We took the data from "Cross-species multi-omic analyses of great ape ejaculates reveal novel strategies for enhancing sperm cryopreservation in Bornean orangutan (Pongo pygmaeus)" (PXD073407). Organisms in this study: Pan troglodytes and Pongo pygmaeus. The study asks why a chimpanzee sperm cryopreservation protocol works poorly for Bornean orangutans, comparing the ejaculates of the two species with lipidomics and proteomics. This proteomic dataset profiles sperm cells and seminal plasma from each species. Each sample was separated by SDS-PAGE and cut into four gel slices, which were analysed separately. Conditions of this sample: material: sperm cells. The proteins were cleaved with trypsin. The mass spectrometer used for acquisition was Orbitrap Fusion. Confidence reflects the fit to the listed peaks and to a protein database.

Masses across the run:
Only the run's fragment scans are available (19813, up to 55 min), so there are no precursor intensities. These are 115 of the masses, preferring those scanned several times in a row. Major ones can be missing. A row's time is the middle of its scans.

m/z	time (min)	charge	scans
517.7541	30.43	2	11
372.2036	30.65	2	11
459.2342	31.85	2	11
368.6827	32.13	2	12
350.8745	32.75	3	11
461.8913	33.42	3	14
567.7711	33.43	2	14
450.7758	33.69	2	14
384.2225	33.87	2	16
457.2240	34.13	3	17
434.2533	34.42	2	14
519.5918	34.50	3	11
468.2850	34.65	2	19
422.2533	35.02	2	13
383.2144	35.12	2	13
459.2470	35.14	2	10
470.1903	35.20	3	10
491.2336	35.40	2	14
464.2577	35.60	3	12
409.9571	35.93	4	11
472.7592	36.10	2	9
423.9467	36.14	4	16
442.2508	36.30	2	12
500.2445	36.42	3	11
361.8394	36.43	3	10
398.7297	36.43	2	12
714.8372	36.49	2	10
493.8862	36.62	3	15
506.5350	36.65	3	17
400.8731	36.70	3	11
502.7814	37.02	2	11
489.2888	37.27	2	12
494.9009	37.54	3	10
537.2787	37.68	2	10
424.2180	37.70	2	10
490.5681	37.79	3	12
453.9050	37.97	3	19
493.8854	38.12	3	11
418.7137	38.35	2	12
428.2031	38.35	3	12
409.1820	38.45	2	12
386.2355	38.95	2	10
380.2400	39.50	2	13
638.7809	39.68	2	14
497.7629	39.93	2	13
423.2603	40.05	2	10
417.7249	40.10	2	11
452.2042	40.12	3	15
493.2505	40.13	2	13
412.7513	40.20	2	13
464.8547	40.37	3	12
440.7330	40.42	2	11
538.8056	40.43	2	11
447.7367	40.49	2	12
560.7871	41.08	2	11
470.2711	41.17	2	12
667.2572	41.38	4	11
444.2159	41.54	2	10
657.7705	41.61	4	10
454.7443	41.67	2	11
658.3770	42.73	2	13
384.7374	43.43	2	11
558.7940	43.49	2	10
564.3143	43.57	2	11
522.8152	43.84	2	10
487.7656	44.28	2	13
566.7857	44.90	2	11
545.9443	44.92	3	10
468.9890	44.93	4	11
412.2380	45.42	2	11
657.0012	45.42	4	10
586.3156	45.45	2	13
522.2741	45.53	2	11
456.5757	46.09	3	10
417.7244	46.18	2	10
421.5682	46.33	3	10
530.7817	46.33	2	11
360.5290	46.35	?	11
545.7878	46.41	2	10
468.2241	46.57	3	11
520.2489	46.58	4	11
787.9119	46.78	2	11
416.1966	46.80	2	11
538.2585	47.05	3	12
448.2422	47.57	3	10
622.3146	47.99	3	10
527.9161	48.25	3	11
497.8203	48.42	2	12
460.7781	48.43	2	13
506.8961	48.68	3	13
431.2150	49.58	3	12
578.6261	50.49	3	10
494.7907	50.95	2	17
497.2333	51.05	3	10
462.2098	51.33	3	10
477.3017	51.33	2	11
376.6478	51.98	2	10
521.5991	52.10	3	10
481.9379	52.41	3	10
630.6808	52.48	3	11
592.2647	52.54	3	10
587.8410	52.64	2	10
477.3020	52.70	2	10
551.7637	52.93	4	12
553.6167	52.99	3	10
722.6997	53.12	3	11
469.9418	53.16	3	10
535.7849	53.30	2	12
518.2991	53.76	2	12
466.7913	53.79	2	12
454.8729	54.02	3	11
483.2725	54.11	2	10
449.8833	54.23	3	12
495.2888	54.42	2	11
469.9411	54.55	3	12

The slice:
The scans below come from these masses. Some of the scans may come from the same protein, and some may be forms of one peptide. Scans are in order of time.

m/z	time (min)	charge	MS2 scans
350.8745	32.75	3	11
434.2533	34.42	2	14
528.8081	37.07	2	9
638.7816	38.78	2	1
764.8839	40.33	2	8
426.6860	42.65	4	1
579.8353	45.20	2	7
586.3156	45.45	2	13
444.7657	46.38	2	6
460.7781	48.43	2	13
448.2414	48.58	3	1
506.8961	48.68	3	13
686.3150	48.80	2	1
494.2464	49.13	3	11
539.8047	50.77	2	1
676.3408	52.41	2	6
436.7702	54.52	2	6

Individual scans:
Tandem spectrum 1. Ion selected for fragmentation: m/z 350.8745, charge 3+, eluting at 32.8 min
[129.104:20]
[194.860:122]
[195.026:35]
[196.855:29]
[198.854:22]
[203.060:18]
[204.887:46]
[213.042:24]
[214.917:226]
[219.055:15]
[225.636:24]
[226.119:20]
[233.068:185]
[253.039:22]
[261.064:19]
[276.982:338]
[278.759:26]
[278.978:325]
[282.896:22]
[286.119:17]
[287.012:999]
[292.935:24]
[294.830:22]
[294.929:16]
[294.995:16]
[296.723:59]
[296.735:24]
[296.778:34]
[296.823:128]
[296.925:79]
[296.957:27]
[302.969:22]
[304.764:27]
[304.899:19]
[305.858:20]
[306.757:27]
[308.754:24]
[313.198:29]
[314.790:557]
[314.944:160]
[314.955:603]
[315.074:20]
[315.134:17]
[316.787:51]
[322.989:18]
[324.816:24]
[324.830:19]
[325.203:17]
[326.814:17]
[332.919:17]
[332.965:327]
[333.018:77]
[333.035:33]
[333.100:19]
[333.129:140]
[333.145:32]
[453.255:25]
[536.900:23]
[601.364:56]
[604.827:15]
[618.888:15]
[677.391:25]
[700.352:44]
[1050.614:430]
What each peak is: 601.364: y6 | 313.198: b3 | 225.636: b4++ | 677.391: b7 | 129.104: y1-H2O | 1050.614: p
Proposed sequence: RGVHGGILNK
Assignment confidence: 90%

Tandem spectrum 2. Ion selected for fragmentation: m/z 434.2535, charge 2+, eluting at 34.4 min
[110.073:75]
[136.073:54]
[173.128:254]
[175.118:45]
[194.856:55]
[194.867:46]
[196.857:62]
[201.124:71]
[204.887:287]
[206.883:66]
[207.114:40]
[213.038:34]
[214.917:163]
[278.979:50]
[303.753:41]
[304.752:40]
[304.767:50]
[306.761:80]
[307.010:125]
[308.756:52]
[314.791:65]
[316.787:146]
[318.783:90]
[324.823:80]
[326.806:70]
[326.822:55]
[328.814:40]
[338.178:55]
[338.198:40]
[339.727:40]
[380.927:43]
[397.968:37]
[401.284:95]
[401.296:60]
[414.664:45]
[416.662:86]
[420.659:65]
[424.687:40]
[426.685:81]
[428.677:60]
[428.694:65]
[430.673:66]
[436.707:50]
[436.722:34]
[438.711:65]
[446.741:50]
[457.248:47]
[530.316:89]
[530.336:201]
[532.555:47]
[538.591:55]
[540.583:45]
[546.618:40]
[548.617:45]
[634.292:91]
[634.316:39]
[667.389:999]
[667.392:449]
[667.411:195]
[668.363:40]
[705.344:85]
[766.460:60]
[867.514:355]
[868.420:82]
What each peak is: 175.118: y1 | 401.284: y3 | 530.336: y4 | 667.389: y5 | 766.460: y6 | 201.124: b2 | 338.178: b3 | 338.198: b6-H2O++ | 173.128: a2 | 110.073: imm(H)
Proposed sequence: TVHELIR
Assignment confidence: 95%

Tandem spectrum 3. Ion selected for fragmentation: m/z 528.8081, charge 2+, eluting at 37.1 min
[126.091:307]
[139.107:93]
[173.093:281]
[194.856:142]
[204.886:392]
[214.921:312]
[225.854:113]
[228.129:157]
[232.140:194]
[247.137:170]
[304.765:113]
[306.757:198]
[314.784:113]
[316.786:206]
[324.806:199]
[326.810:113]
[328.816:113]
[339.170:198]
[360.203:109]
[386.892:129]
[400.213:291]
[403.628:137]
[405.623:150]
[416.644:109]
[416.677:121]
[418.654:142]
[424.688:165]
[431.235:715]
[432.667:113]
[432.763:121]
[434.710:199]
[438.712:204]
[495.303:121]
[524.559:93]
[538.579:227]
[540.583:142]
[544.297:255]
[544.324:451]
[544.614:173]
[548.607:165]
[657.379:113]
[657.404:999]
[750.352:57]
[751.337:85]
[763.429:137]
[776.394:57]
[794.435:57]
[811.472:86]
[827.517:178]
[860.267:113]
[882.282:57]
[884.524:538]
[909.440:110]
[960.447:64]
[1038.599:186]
What each peak is: 232.140: y2 | 360.203: y3 | 544.324: y5 | 657.404: y6 | 827.517: y8 | 400.213: b4
Proposed sequence: QTIGLALQGR
Assignment confidence: 95%

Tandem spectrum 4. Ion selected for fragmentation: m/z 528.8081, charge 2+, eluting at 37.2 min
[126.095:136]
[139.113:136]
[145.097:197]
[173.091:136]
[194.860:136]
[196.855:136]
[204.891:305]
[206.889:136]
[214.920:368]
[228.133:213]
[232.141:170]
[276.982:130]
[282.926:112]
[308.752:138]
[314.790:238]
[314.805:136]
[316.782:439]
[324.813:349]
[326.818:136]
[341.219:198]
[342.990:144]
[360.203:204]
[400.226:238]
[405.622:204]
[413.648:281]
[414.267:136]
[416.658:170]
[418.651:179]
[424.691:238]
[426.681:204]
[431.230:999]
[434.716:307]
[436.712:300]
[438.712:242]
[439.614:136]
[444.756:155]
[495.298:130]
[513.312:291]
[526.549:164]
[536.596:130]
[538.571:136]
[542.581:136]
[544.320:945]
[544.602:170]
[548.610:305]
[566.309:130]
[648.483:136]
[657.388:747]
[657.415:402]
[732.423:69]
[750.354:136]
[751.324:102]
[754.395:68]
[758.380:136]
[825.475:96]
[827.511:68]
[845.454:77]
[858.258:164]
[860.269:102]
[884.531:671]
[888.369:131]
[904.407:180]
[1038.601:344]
The same precursor as scan 3 and at about the same time. Recurring here: that scan's y2, y3, y5, y6 and y8.
What each peak is: 232.141: y2 | 360.203: y3 | 544.320: y5 | 657.415: y6 | 827.511: y8 | 414.267: y8++ | 400.226: b4 | 513.312: b5 | 825.475: b8 | 495.298: b5-H2O
Proposed sequence: QTIGLALQGR
Assignment confidence: 95%

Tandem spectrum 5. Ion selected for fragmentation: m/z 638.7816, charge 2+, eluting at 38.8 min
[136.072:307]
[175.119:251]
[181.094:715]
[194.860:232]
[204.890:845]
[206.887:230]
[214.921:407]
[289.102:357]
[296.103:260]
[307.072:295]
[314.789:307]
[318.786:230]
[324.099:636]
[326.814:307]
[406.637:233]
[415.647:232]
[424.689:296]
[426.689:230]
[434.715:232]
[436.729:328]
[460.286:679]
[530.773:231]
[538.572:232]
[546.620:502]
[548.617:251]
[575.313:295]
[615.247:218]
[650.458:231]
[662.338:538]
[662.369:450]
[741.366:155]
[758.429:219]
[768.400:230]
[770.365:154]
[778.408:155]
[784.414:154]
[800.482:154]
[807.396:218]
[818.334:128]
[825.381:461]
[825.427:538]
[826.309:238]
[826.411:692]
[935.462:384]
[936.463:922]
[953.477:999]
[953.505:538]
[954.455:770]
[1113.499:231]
What each peak is: 175.119: y1 | 460.286: y4 | 575.313: y5 | 662.338: y6 | 953.477: y8 | 1113.499: y9 | 324.099: b2 | 807.396: y7-H2O | 935.462: y8-H2O | 296.103: a2
Proposed sequence: YC[+57.0215]QYSDTLAR
Assignment confidence: 99%

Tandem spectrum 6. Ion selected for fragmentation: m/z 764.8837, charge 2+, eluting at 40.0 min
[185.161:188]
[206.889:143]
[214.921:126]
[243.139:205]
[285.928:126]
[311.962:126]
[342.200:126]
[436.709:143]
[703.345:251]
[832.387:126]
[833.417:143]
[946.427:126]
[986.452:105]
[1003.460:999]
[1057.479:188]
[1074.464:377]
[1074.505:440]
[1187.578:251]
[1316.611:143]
What each peak is: 703.345: y7 | 832.387: y8 | 946.427: y9 | 1003.460: y10 | 1187.578: y12 | 1316.611: y13 | 342.200: b3
Proposed sequence: VLELAGNEAQNSGAR
Assignment confidence: 99%

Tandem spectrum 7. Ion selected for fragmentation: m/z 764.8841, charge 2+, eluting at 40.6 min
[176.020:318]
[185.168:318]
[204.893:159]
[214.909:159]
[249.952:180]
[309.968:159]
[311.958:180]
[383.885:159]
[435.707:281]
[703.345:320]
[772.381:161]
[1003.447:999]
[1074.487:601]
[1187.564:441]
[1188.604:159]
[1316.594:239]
The same precursor as scan 6. Shared peaks include scan 6's y7, y10, y12 and y13.
What each peak is: 703.345: y7 | 1003.447: y10 | 1074.487: y11 | 1187.564: y12 | 1316.594: y13 | 185.168: a2
Proposed sequence: VLELAGNEAQNSGAR
Assignment confidence: 90%

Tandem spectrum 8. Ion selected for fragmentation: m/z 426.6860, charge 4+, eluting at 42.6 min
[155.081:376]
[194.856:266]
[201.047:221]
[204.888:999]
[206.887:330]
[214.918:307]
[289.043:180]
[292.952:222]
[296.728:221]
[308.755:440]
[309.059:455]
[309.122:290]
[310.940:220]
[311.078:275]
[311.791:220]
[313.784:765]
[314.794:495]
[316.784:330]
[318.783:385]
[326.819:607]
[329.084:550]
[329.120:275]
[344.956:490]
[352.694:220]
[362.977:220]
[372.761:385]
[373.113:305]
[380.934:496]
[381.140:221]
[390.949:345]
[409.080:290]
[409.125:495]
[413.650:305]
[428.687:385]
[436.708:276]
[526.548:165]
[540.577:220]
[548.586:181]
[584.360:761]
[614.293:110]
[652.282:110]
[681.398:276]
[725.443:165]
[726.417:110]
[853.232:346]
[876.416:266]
What each peak is: -
Proposed sequence: no reliable match

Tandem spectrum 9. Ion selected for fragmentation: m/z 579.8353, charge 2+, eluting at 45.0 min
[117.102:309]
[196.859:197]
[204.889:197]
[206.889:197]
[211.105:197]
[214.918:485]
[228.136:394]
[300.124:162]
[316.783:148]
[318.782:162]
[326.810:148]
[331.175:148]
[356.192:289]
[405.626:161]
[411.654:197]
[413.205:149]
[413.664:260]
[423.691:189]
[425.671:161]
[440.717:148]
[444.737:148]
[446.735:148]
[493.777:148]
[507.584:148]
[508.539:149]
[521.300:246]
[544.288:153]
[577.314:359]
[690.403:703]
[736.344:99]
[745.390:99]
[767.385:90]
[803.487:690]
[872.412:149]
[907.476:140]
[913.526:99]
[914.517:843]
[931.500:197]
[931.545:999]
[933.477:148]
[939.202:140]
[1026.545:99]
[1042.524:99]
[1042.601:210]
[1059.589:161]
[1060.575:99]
What each peak is: 577.314: y5 | 690.403: y6 | 803.487: y7 | 931.545: y8 | 1059.589: y9 | 228.136: b2 | 356.192: b3 | 913.526: y8-H2O | 914.517: y8-NH3 | 521.300: y9-H2O++ | 211.105: b2-NH3
Proposed sequence: VQQILTESLK
Assignment confidence: 99%

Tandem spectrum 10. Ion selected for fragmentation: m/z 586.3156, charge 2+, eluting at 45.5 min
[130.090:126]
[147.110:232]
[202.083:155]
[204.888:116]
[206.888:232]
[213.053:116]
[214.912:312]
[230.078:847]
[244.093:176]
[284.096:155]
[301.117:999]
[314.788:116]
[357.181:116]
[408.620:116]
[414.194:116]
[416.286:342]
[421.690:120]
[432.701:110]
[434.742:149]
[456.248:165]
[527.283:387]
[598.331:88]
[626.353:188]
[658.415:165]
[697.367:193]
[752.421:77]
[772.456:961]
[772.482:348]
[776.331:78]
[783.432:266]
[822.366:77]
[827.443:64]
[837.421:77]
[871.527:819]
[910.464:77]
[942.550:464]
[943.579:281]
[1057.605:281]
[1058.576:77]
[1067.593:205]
What each peak is: 416.286: y4 | 658.415: y6 | 772.456: y7 | 871.527: y8 | 942.550: y9 | 1057.605: y10 | 230.078: b2 | 301.117: b3 | 213.053: b2-NH3 | 837.421: b8-H2O | 202.083: a2 | 244.093: internal NE | 456.248: internal VNEI
Proposed sequence: NDAVNEIVAVK
Assignment confidence: 99%

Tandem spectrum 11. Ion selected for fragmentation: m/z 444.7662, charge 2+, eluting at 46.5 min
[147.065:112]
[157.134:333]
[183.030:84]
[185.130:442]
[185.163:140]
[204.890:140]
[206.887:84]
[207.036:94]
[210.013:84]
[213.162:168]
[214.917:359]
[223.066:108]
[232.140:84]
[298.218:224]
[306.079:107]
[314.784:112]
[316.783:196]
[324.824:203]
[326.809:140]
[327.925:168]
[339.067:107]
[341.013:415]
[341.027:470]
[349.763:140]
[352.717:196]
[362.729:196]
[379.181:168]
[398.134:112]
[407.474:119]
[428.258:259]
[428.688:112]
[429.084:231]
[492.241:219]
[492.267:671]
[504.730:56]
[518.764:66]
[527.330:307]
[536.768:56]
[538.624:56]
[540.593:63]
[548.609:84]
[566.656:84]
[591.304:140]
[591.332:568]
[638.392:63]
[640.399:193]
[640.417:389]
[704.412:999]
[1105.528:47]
What each peak is: 232.140: y2 | 379.181: y3 | 492.267: y4 | 591.332: y5 | 704.412: y6 | 352.717: y6++ | 185.130: b2 | 298.218: b3 | 640.417: y6-CH4SO | 157.134: a2
Proposed sequence: ALLVLM[+15.9949]GR
Assignment confidence: 99%

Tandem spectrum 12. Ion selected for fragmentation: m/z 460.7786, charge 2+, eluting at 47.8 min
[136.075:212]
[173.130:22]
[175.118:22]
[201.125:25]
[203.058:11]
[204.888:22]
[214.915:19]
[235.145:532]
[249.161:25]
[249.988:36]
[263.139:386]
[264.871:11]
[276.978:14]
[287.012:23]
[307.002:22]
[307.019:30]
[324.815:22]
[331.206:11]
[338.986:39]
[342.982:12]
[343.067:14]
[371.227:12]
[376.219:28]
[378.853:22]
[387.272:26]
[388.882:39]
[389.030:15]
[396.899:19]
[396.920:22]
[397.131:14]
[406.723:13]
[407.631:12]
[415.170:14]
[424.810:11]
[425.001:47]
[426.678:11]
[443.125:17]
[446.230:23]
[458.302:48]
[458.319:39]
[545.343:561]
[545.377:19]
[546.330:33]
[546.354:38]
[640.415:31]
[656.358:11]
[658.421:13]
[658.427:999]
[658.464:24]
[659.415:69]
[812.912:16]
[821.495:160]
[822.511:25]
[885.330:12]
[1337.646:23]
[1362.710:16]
What each peak is: 175.118: y1 | 387.272: y3 | 458.302: y4 | 545.343: y5 | 658.427: y6 | 821.495: y7 | 263.139: b2 | 376.219: b3 | 640.415: y6-H2O | 235.145: a2 | 173.130: internal IS-CO | 201.125: internal IS | 371.227: internal ISAV | 136.075: imm(Y)
Proposed sequence: VYISAVLR
Assignment confidence: 99%

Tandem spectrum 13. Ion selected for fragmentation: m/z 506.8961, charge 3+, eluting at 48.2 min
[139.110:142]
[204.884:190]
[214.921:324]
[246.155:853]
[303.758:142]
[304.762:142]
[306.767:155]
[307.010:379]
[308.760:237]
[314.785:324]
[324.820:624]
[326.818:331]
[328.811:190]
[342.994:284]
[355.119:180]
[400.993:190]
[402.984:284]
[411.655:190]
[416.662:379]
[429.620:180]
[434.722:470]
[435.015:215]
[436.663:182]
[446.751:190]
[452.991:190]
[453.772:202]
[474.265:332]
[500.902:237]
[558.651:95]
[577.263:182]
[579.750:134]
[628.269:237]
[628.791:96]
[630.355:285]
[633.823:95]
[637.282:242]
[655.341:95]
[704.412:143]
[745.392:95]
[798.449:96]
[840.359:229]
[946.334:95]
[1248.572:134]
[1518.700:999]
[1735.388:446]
What each peak is: 246.155: y2 | 474.265: y4 | 630.355: y6 | 840.359: y8 | 577.263: y11++ | 579.750: b11++ | 637.282: b12++ | 1248.572: y12-H2O | 628.269: b12-H2O++ | 500.902: p-H2O+++
Proposed sequence: DHLLAEGDGVLDAR and a calcium ion in place of two protons (+37.947 Da), position not fixed by the fragments
Assignment confidence: 40%

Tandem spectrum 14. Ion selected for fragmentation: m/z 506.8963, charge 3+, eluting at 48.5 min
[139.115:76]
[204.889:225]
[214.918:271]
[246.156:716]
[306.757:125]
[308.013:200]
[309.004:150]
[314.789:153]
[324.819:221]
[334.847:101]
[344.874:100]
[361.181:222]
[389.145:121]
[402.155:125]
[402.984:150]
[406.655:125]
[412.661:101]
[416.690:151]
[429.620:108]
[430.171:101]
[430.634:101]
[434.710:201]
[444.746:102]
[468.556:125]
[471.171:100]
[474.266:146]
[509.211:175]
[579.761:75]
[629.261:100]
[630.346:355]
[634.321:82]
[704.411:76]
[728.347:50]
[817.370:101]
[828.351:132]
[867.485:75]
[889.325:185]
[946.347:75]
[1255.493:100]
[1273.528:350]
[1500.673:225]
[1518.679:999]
What each peak is: 246.156: y2 | 361.181: y3 | 474.266: y4 | 630.346: y6 | 889.325: b8 | 946.347: b9 | 579.761: b11++ | 1273.528: b12 | 728.347: y7-NH3 | 1518.679: p
Proposed sequence: DHLLAEGDGVLDAR with a calcium ion in place of two protons (+37.947 Da) (unlocalised)
Assignment confidence: 40%

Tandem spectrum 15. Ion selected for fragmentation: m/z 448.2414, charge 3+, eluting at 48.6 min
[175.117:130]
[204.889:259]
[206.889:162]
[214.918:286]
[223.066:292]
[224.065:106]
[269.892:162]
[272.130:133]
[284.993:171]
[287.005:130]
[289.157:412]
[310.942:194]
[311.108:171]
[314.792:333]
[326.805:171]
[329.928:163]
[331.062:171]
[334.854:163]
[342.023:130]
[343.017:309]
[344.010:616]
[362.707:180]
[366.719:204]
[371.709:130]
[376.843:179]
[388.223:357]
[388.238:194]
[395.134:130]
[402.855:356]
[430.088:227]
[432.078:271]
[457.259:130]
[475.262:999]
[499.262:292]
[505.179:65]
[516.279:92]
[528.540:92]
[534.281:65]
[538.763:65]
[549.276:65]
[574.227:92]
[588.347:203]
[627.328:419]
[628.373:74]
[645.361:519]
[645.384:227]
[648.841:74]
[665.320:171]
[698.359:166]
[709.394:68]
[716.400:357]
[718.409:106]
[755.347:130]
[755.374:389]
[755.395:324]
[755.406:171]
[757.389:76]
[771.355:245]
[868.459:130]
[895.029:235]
What each peak is: 175.117: y1 | 289.157: y3 | 388.223: y4 | 475.262: y5 | 588.347: y6 | 645.361: y7 | 716.400: y8 | 499.262: b4 | 627.328: b5 | 698.359: b6 | 755.374: b7 | 868.459: b8 | 272.130: y3-NH3 | 457.259: y5-H2O
Proposed sequence: HTFLQAGLSVGGR
Assignment confidence: 99%

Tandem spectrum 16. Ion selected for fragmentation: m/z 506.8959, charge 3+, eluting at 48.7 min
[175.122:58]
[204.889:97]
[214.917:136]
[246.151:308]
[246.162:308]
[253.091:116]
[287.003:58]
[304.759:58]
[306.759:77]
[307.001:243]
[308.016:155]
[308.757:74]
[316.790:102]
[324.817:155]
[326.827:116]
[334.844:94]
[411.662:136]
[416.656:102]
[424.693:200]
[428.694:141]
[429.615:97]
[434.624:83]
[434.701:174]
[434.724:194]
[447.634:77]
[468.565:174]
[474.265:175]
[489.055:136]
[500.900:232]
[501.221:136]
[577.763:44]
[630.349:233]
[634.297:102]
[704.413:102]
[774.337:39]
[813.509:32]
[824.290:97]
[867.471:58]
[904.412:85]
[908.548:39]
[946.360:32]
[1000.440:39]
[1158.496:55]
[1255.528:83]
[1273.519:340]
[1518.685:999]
What each peak is: 175.122: y1 | 246.151: y2 | 474.265: y4 | 630.349: y6 | 253.091: b2 | 946.360: b9 | 1158.496: b11 | 1273.519: b12 | 1255.528: b12-H2O | 500.900: p-H2O+++ | 501.221: p-NH3+++
Proposed sequence: DHLLAEGDGVLDAR + a calcium ion in place of two protons (+37.947 Da) (site open)
Assignment confidence: 90%

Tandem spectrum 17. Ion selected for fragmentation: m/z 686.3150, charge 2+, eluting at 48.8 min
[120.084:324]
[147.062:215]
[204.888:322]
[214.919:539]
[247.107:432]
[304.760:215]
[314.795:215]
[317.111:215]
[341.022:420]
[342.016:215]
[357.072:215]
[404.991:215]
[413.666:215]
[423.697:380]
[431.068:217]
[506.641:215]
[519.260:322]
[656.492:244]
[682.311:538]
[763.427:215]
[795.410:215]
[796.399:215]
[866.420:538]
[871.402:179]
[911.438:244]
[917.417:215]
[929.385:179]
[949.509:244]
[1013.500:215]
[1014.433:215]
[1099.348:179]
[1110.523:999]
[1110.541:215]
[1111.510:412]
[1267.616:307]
What each peak is: 519.260: y4 | 682.311: y5 | 795.410: y6 | 866.420: y7 | 1110.523: y9
Proposed sequence: FNPM[+15.9949]AIYENTR
Assignment confidence: 99%

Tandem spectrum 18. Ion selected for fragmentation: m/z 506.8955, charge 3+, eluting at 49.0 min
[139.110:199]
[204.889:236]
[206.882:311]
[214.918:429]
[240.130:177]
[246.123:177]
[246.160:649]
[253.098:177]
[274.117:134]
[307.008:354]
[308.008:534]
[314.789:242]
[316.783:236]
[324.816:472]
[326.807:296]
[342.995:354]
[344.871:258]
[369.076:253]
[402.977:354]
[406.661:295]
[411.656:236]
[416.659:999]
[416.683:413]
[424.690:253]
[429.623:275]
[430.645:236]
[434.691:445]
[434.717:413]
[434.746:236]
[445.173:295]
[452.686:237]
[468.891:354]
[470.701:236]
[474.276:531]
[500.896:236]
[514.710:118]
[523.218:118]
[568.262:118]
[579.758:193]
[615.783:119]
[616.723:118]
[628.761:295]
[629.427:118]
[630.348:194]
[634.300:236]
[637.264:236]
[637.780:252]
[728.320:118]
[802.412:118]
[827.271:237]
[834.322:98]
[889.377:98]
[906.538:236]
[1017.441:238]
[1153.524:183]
The same precursor as scan 16 and at about the same time. The peaks in common include that scan's b2, y4 and y6.
What each peak is: 246.160: y2 | 474.276: y4 | 630.348: y6 | 802.412: y8 | 1153.524: y11 | 253.098: b2 | 240.130: b4++ | 445.173: b8++ | 523.218: b10++ | 579.758: b11++ | 637.264: b12++ | 568.262: y11-H2O++ | 500.896: p-H2O+++
Proposed sequence: DHLLAEGDGVLDAR + a calcium ion in place of two protons (+37.947 Da) (site open)
Assignment confidence: 90%

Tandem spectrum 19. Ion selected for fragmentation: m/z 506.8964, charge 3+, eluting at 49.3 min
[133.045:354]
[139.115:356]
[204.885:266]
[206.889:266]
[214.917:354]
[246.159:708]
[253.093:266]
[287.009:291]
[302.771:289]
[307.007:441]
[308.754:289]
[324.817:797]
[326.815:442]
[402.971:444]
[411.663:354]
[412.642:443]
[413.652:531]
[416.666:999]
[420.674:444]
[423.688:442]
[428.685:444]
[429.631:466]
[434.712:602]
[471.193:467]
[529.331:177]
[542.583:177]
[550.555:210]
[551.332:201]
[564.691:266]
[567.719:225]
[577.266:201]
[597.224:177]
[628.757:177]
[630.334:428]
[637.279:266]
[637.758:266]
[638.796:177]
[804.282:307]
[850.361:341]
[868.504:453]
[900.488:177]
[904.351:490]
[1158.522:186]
What each peak is: 246.159: y2 | 577.266: y11++ | 253.093: b2 | 1158.522: b11 | 637.279: b12++
Proposed sequence: DHLLAEGDGVLDAR and a calcium ion in place of two protons (+37.947 Da), position not fixed by the fragments
Assignment confidence: 30%

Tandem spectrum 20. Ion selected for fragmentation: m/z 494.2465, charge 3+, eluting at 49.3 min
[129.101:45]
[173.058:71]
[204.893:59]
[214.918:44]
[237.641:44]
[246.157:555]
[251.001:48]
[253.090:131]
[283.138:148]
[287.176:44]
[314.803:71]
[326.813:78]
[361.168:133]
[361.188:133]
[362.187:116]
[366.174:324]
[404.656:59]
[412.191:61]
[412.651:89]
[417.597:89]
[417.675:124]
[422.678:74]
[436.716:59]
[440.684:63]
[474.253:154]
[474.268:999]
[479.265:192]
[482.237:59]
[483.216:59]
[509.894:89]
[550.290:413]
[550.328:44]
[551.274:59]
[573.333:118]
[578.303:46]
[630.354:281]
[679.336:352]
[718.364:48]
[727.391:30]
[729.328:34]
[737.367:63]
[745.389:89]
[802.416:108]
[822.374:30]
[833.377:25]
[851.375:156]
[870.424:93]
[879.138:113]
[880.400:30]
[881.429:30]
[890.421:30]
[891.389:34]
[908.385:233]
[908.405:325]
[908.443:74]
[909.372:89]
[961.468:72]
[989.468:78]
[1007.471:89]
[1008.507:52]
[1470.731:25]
Against scan 18, the neutral mass is about 37.95 Da lighter. The peaks in common include that scan's b2, y2, y4, y6 and y8.
What each peak is: 246.157: y2 | 361.188: y3 | 474.268: y4 | 237.641: y4++ | 573.333: y5 | 287.176: y5++ | 630.354: y6 | 745.389: y7 | 802.416: y8 | 253.090: b2 | 366.174: b3 | 479.265: b4 | 550.290: b5 | 679.336: b6 | 851.375: b8 | 908.405: b9 | 1007.471: b10 | 718.364: b7-H2O | 833.377: b8-H2O | 989.468: b10-H2O
Proposed sequence: DHLLAEGDGVLDAR
Assignment confidence: 99%

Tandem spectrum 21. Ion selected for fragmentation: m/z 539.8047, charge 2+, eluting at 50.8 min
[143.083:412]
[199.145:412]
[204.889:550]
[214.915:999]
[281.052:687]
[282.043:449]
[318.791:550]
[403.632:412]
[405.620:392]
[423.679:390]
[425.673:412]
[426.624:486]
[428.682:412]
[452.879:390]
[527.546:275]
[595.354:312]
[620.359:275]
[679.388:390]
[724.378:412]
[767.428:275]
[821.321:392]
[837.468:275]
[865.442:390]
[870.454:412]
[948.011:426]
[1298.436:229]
What each peak is: 595.354: y5 | 724.378: y6 | 837.468: y7 | 143.083: b2
Proposed sequence: AAVIEYLTAK
Assignment confidence: 85%

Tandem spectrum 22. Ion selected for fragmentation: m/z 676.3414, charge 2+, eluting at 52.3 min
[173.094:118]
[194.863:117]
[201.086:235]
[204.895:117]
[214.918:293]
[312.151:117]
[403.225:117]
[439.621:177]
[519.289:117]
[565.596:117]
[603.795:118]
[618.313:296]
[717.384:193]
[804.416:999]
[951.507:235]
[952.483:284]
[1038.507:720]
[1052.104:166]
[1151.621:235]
What each peak is: 403.225: y3 | 618.313: y5 | 717.384: y6 | 804.416: y7 | 951.507: y8 | 1038.507: y9 | 1151.621: y10 | 201.086: b2 | 173.094: a2
Proposed sequence: AELSFSVSQVER
Assignment confidence: 99%

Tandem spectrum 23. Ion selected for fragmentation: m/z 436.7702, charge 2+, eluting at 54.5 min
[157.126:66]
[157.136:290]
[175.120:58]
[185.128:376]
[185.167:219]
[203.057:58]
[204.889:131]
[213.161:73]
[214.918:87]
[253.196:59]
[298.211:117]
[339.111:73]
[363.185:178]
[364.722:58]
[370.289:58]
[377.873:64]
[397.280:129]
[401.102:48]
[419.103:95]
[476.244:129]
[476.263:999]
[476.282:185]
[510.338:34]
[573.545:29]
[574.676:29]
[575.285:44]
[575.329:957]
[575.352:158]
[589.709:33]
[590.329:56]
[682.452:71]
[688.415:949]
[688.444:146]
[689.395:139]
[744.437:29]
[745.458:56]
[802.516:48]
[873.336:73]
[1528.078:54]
Compared with scan 11, the neutral mass is about 15.99 Da lighter. The peaks in common include that scan's b2 and b3. Moved by the same mass: that scan's y3 to 363.185, y4 to 476.263, y5 to 575.329, y6 to 688.415.
What each peak is: 175.120: y1 | 363.185: y3 | 476.263: y4 | 575.329: y5 | 688.415: y6 | 185.128: b2 | 298.211: b3 | 397.280: b4 | 157.136: a2 | 213.161: internal LV
Proposed sequence: ALLVLMGR
Assignment confidence: 99%

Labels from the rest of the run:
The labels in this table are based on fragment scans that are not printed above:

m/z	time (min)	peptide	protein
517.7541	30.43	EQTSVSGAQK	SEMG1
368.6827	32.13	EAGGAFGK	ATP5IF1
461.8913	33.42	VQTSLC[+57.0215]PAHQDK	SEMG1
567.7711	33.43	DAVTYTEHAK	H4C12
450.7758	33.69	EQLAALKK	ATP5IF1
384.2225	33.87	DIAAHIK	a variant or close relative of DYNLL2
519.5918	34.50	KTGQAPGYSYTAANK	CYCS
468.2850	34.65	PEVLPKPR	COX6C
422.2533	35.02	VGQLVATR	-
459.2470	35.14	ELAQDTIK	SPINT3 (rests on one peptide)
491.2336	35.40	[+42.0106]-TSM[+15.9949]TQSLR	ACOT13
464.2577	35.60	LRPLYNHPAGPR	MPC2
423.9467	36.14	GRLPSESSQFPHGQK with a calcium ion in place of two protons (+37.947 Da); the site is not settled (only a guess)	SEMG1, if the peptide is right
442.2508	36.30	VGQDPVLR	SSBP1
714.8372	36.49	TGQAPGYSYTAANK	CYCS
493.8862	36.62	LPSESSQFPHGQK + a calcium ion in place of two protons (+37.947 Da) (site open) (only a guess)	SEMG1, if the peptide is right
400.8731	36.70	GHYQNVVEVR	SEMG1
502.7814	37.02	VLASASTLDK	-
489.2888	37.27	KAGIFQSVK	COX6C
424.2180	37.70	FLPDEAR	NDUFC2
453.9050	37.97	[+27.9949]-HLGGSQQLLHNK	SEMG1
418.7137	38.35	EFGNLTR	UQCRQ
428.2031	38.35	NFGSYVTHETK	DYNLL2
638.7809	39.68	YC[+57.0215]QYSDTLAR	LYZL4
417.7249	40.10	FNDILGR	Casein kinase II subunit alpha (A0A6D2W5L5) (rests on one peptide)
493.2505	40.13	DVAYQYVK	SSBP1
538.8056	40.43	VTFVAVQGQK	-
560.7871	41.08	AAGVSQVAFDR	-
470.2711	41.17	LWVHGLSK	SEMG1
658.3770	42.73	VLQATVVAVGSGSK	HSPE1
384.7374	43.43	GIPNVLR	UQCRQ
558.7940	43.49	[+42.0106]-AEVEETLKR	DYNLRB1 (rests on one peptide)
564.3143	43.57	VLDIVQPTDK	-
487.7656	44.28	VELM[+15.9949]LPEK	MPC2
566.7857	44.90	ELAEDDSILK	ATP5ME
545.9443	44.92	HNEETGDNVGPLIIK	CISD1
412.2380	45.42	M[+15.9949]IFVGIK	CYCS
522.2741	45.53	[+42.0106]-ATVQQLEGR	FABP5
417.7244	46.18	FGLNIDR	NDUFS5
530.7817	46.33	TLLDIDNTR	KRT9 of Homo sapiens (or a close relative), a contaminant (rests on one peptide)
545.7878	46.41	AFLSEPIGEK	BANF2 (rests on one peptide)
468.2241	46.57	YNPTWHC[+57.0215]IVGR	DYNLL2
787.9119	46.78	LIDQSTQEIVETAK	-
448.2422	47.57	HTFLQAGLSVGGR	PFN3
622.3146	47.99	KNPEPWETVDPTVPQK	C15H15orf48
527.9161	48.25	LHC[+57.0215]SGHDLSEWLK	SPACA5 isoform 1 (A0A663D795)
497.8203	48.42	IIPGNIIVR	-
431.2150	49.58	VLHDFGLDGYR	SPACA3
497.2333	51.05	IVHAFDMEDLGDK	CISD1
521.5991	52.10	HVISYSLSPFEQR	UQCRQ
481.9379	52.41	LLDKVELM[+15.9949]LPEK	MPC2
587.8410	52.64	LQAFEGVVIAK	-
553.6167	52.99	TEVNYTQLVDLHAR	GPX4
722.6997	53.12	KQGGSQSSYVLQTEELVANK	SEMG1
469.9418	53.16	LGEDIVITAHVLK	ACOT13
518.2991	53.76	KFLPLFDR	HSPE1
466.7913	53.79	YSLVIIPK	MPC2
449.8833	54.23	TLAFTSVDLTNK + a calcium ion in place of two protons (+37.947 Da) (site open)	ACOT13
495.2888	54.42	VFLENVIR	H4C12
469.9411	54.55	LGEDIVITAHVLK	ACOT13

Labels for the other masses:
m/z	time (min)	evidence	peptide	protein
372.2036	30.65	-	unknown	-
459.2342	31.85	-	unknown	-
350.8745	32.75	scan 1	RGVHGGILNK	PFN3
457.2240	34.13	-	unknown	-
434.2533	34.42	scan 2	TVHELIR	PFN3
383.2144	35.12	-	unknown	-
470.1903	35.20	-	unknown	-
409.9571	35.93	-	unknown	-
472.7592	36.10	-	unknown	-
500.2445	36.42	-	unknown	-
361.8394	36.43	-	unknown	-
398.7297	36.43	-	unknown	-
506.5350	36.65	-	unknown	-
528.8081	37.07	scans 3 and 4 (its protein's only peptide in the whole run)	QTIGLALQGR	ATP-dependent RNA helicase (A0A2I3SN05) (rests on one peptide)
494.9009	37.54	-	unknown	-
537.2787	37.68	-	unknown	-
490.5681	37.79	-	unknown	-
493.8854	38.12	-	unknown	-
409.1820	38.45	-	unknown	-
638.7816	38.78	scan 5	YC[+57.0215]QYSDTLAR	LYZL4
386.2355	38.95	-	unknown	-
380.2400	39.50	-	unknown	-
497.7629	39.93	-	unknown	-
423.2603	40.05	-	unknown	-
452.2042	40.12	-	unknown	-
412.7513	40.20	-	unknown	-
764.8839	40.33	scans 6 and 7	VLELAGNEAQNSGAR	H2AB3
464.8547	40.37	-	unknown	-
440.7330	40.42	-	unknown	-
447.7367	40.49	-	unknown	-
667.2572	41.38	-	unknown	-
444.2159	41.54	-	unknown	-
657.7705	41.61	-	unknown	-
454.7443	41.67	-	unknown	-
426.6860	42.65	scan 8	unknown	-
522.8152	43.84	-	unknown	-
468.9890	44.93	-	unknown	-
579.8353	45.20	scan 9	VQQILTESLK	TCTE3 isoform 1 (A0A6D2X9X3)
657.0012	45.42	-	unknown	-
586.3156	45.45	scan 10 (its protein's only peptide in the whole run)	NDAVNEIVAVK	PATE1 (rests on one peptide)
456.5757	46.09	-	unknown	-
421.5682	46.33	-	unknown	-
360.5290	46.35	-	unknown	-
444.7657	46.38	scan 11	ALLVLM[+15.9949]GR	PFN3
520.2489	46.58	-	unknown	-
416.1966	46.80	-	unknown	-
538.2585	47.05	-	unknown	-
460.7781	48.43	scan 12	VYISAVLR	PFN3
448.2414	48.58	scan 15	HTFLQAGLSVGGR	PFN3
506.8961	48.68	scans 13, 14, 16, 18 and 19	DHLLAEGDGVLDAR plus a calcium ion in place of two protons (+37.947 Da), site not determined	PFN3
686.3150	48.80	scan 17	FNPM[+15.9949]AIYENTR	LYZL4
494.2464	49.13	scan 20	DHLLAEGDGVLDAR	PFN3
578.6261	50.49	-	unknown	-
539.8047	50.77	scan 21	AAVIEYLTAK	H2AB3
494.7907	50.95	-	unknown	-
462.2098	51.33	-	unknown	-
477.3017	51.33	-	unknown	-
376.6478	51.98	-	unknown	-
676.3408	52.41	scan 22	AELSFSVSQVER	H2AB3
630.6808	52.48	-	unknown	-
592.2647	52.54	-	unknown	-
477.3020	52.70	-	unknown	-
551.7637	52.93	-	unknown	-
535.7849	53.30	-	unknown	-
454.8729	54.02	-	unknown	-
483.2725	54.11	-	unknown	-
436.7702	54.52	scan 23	ALLVLMGR	PFN3

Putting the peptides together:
- Scans 1, 2, 11, 12, 15, 16, 18, 20 and 23: 6 peptides of Profilin (PFN3, A0A2I3RE90). These scans cover residues 6-13, 57-69, 76-89 and 106-130 of its 137 residues. Scans 13, 14 and 19 may belong here too.
- Scans 5 and 17: 2 peptides of LYZL4 isoform 1 (LYZL4, A0A663DGK7). These scans cover residues 57-67 and 130-139 of its 146 residues.
- Scans 6, 7, 21 and 22: 3 peptides of Histone H2A (H2AB3, H2RHT0). These scans cover residues 26-37 and 57-81 of its 115 residues.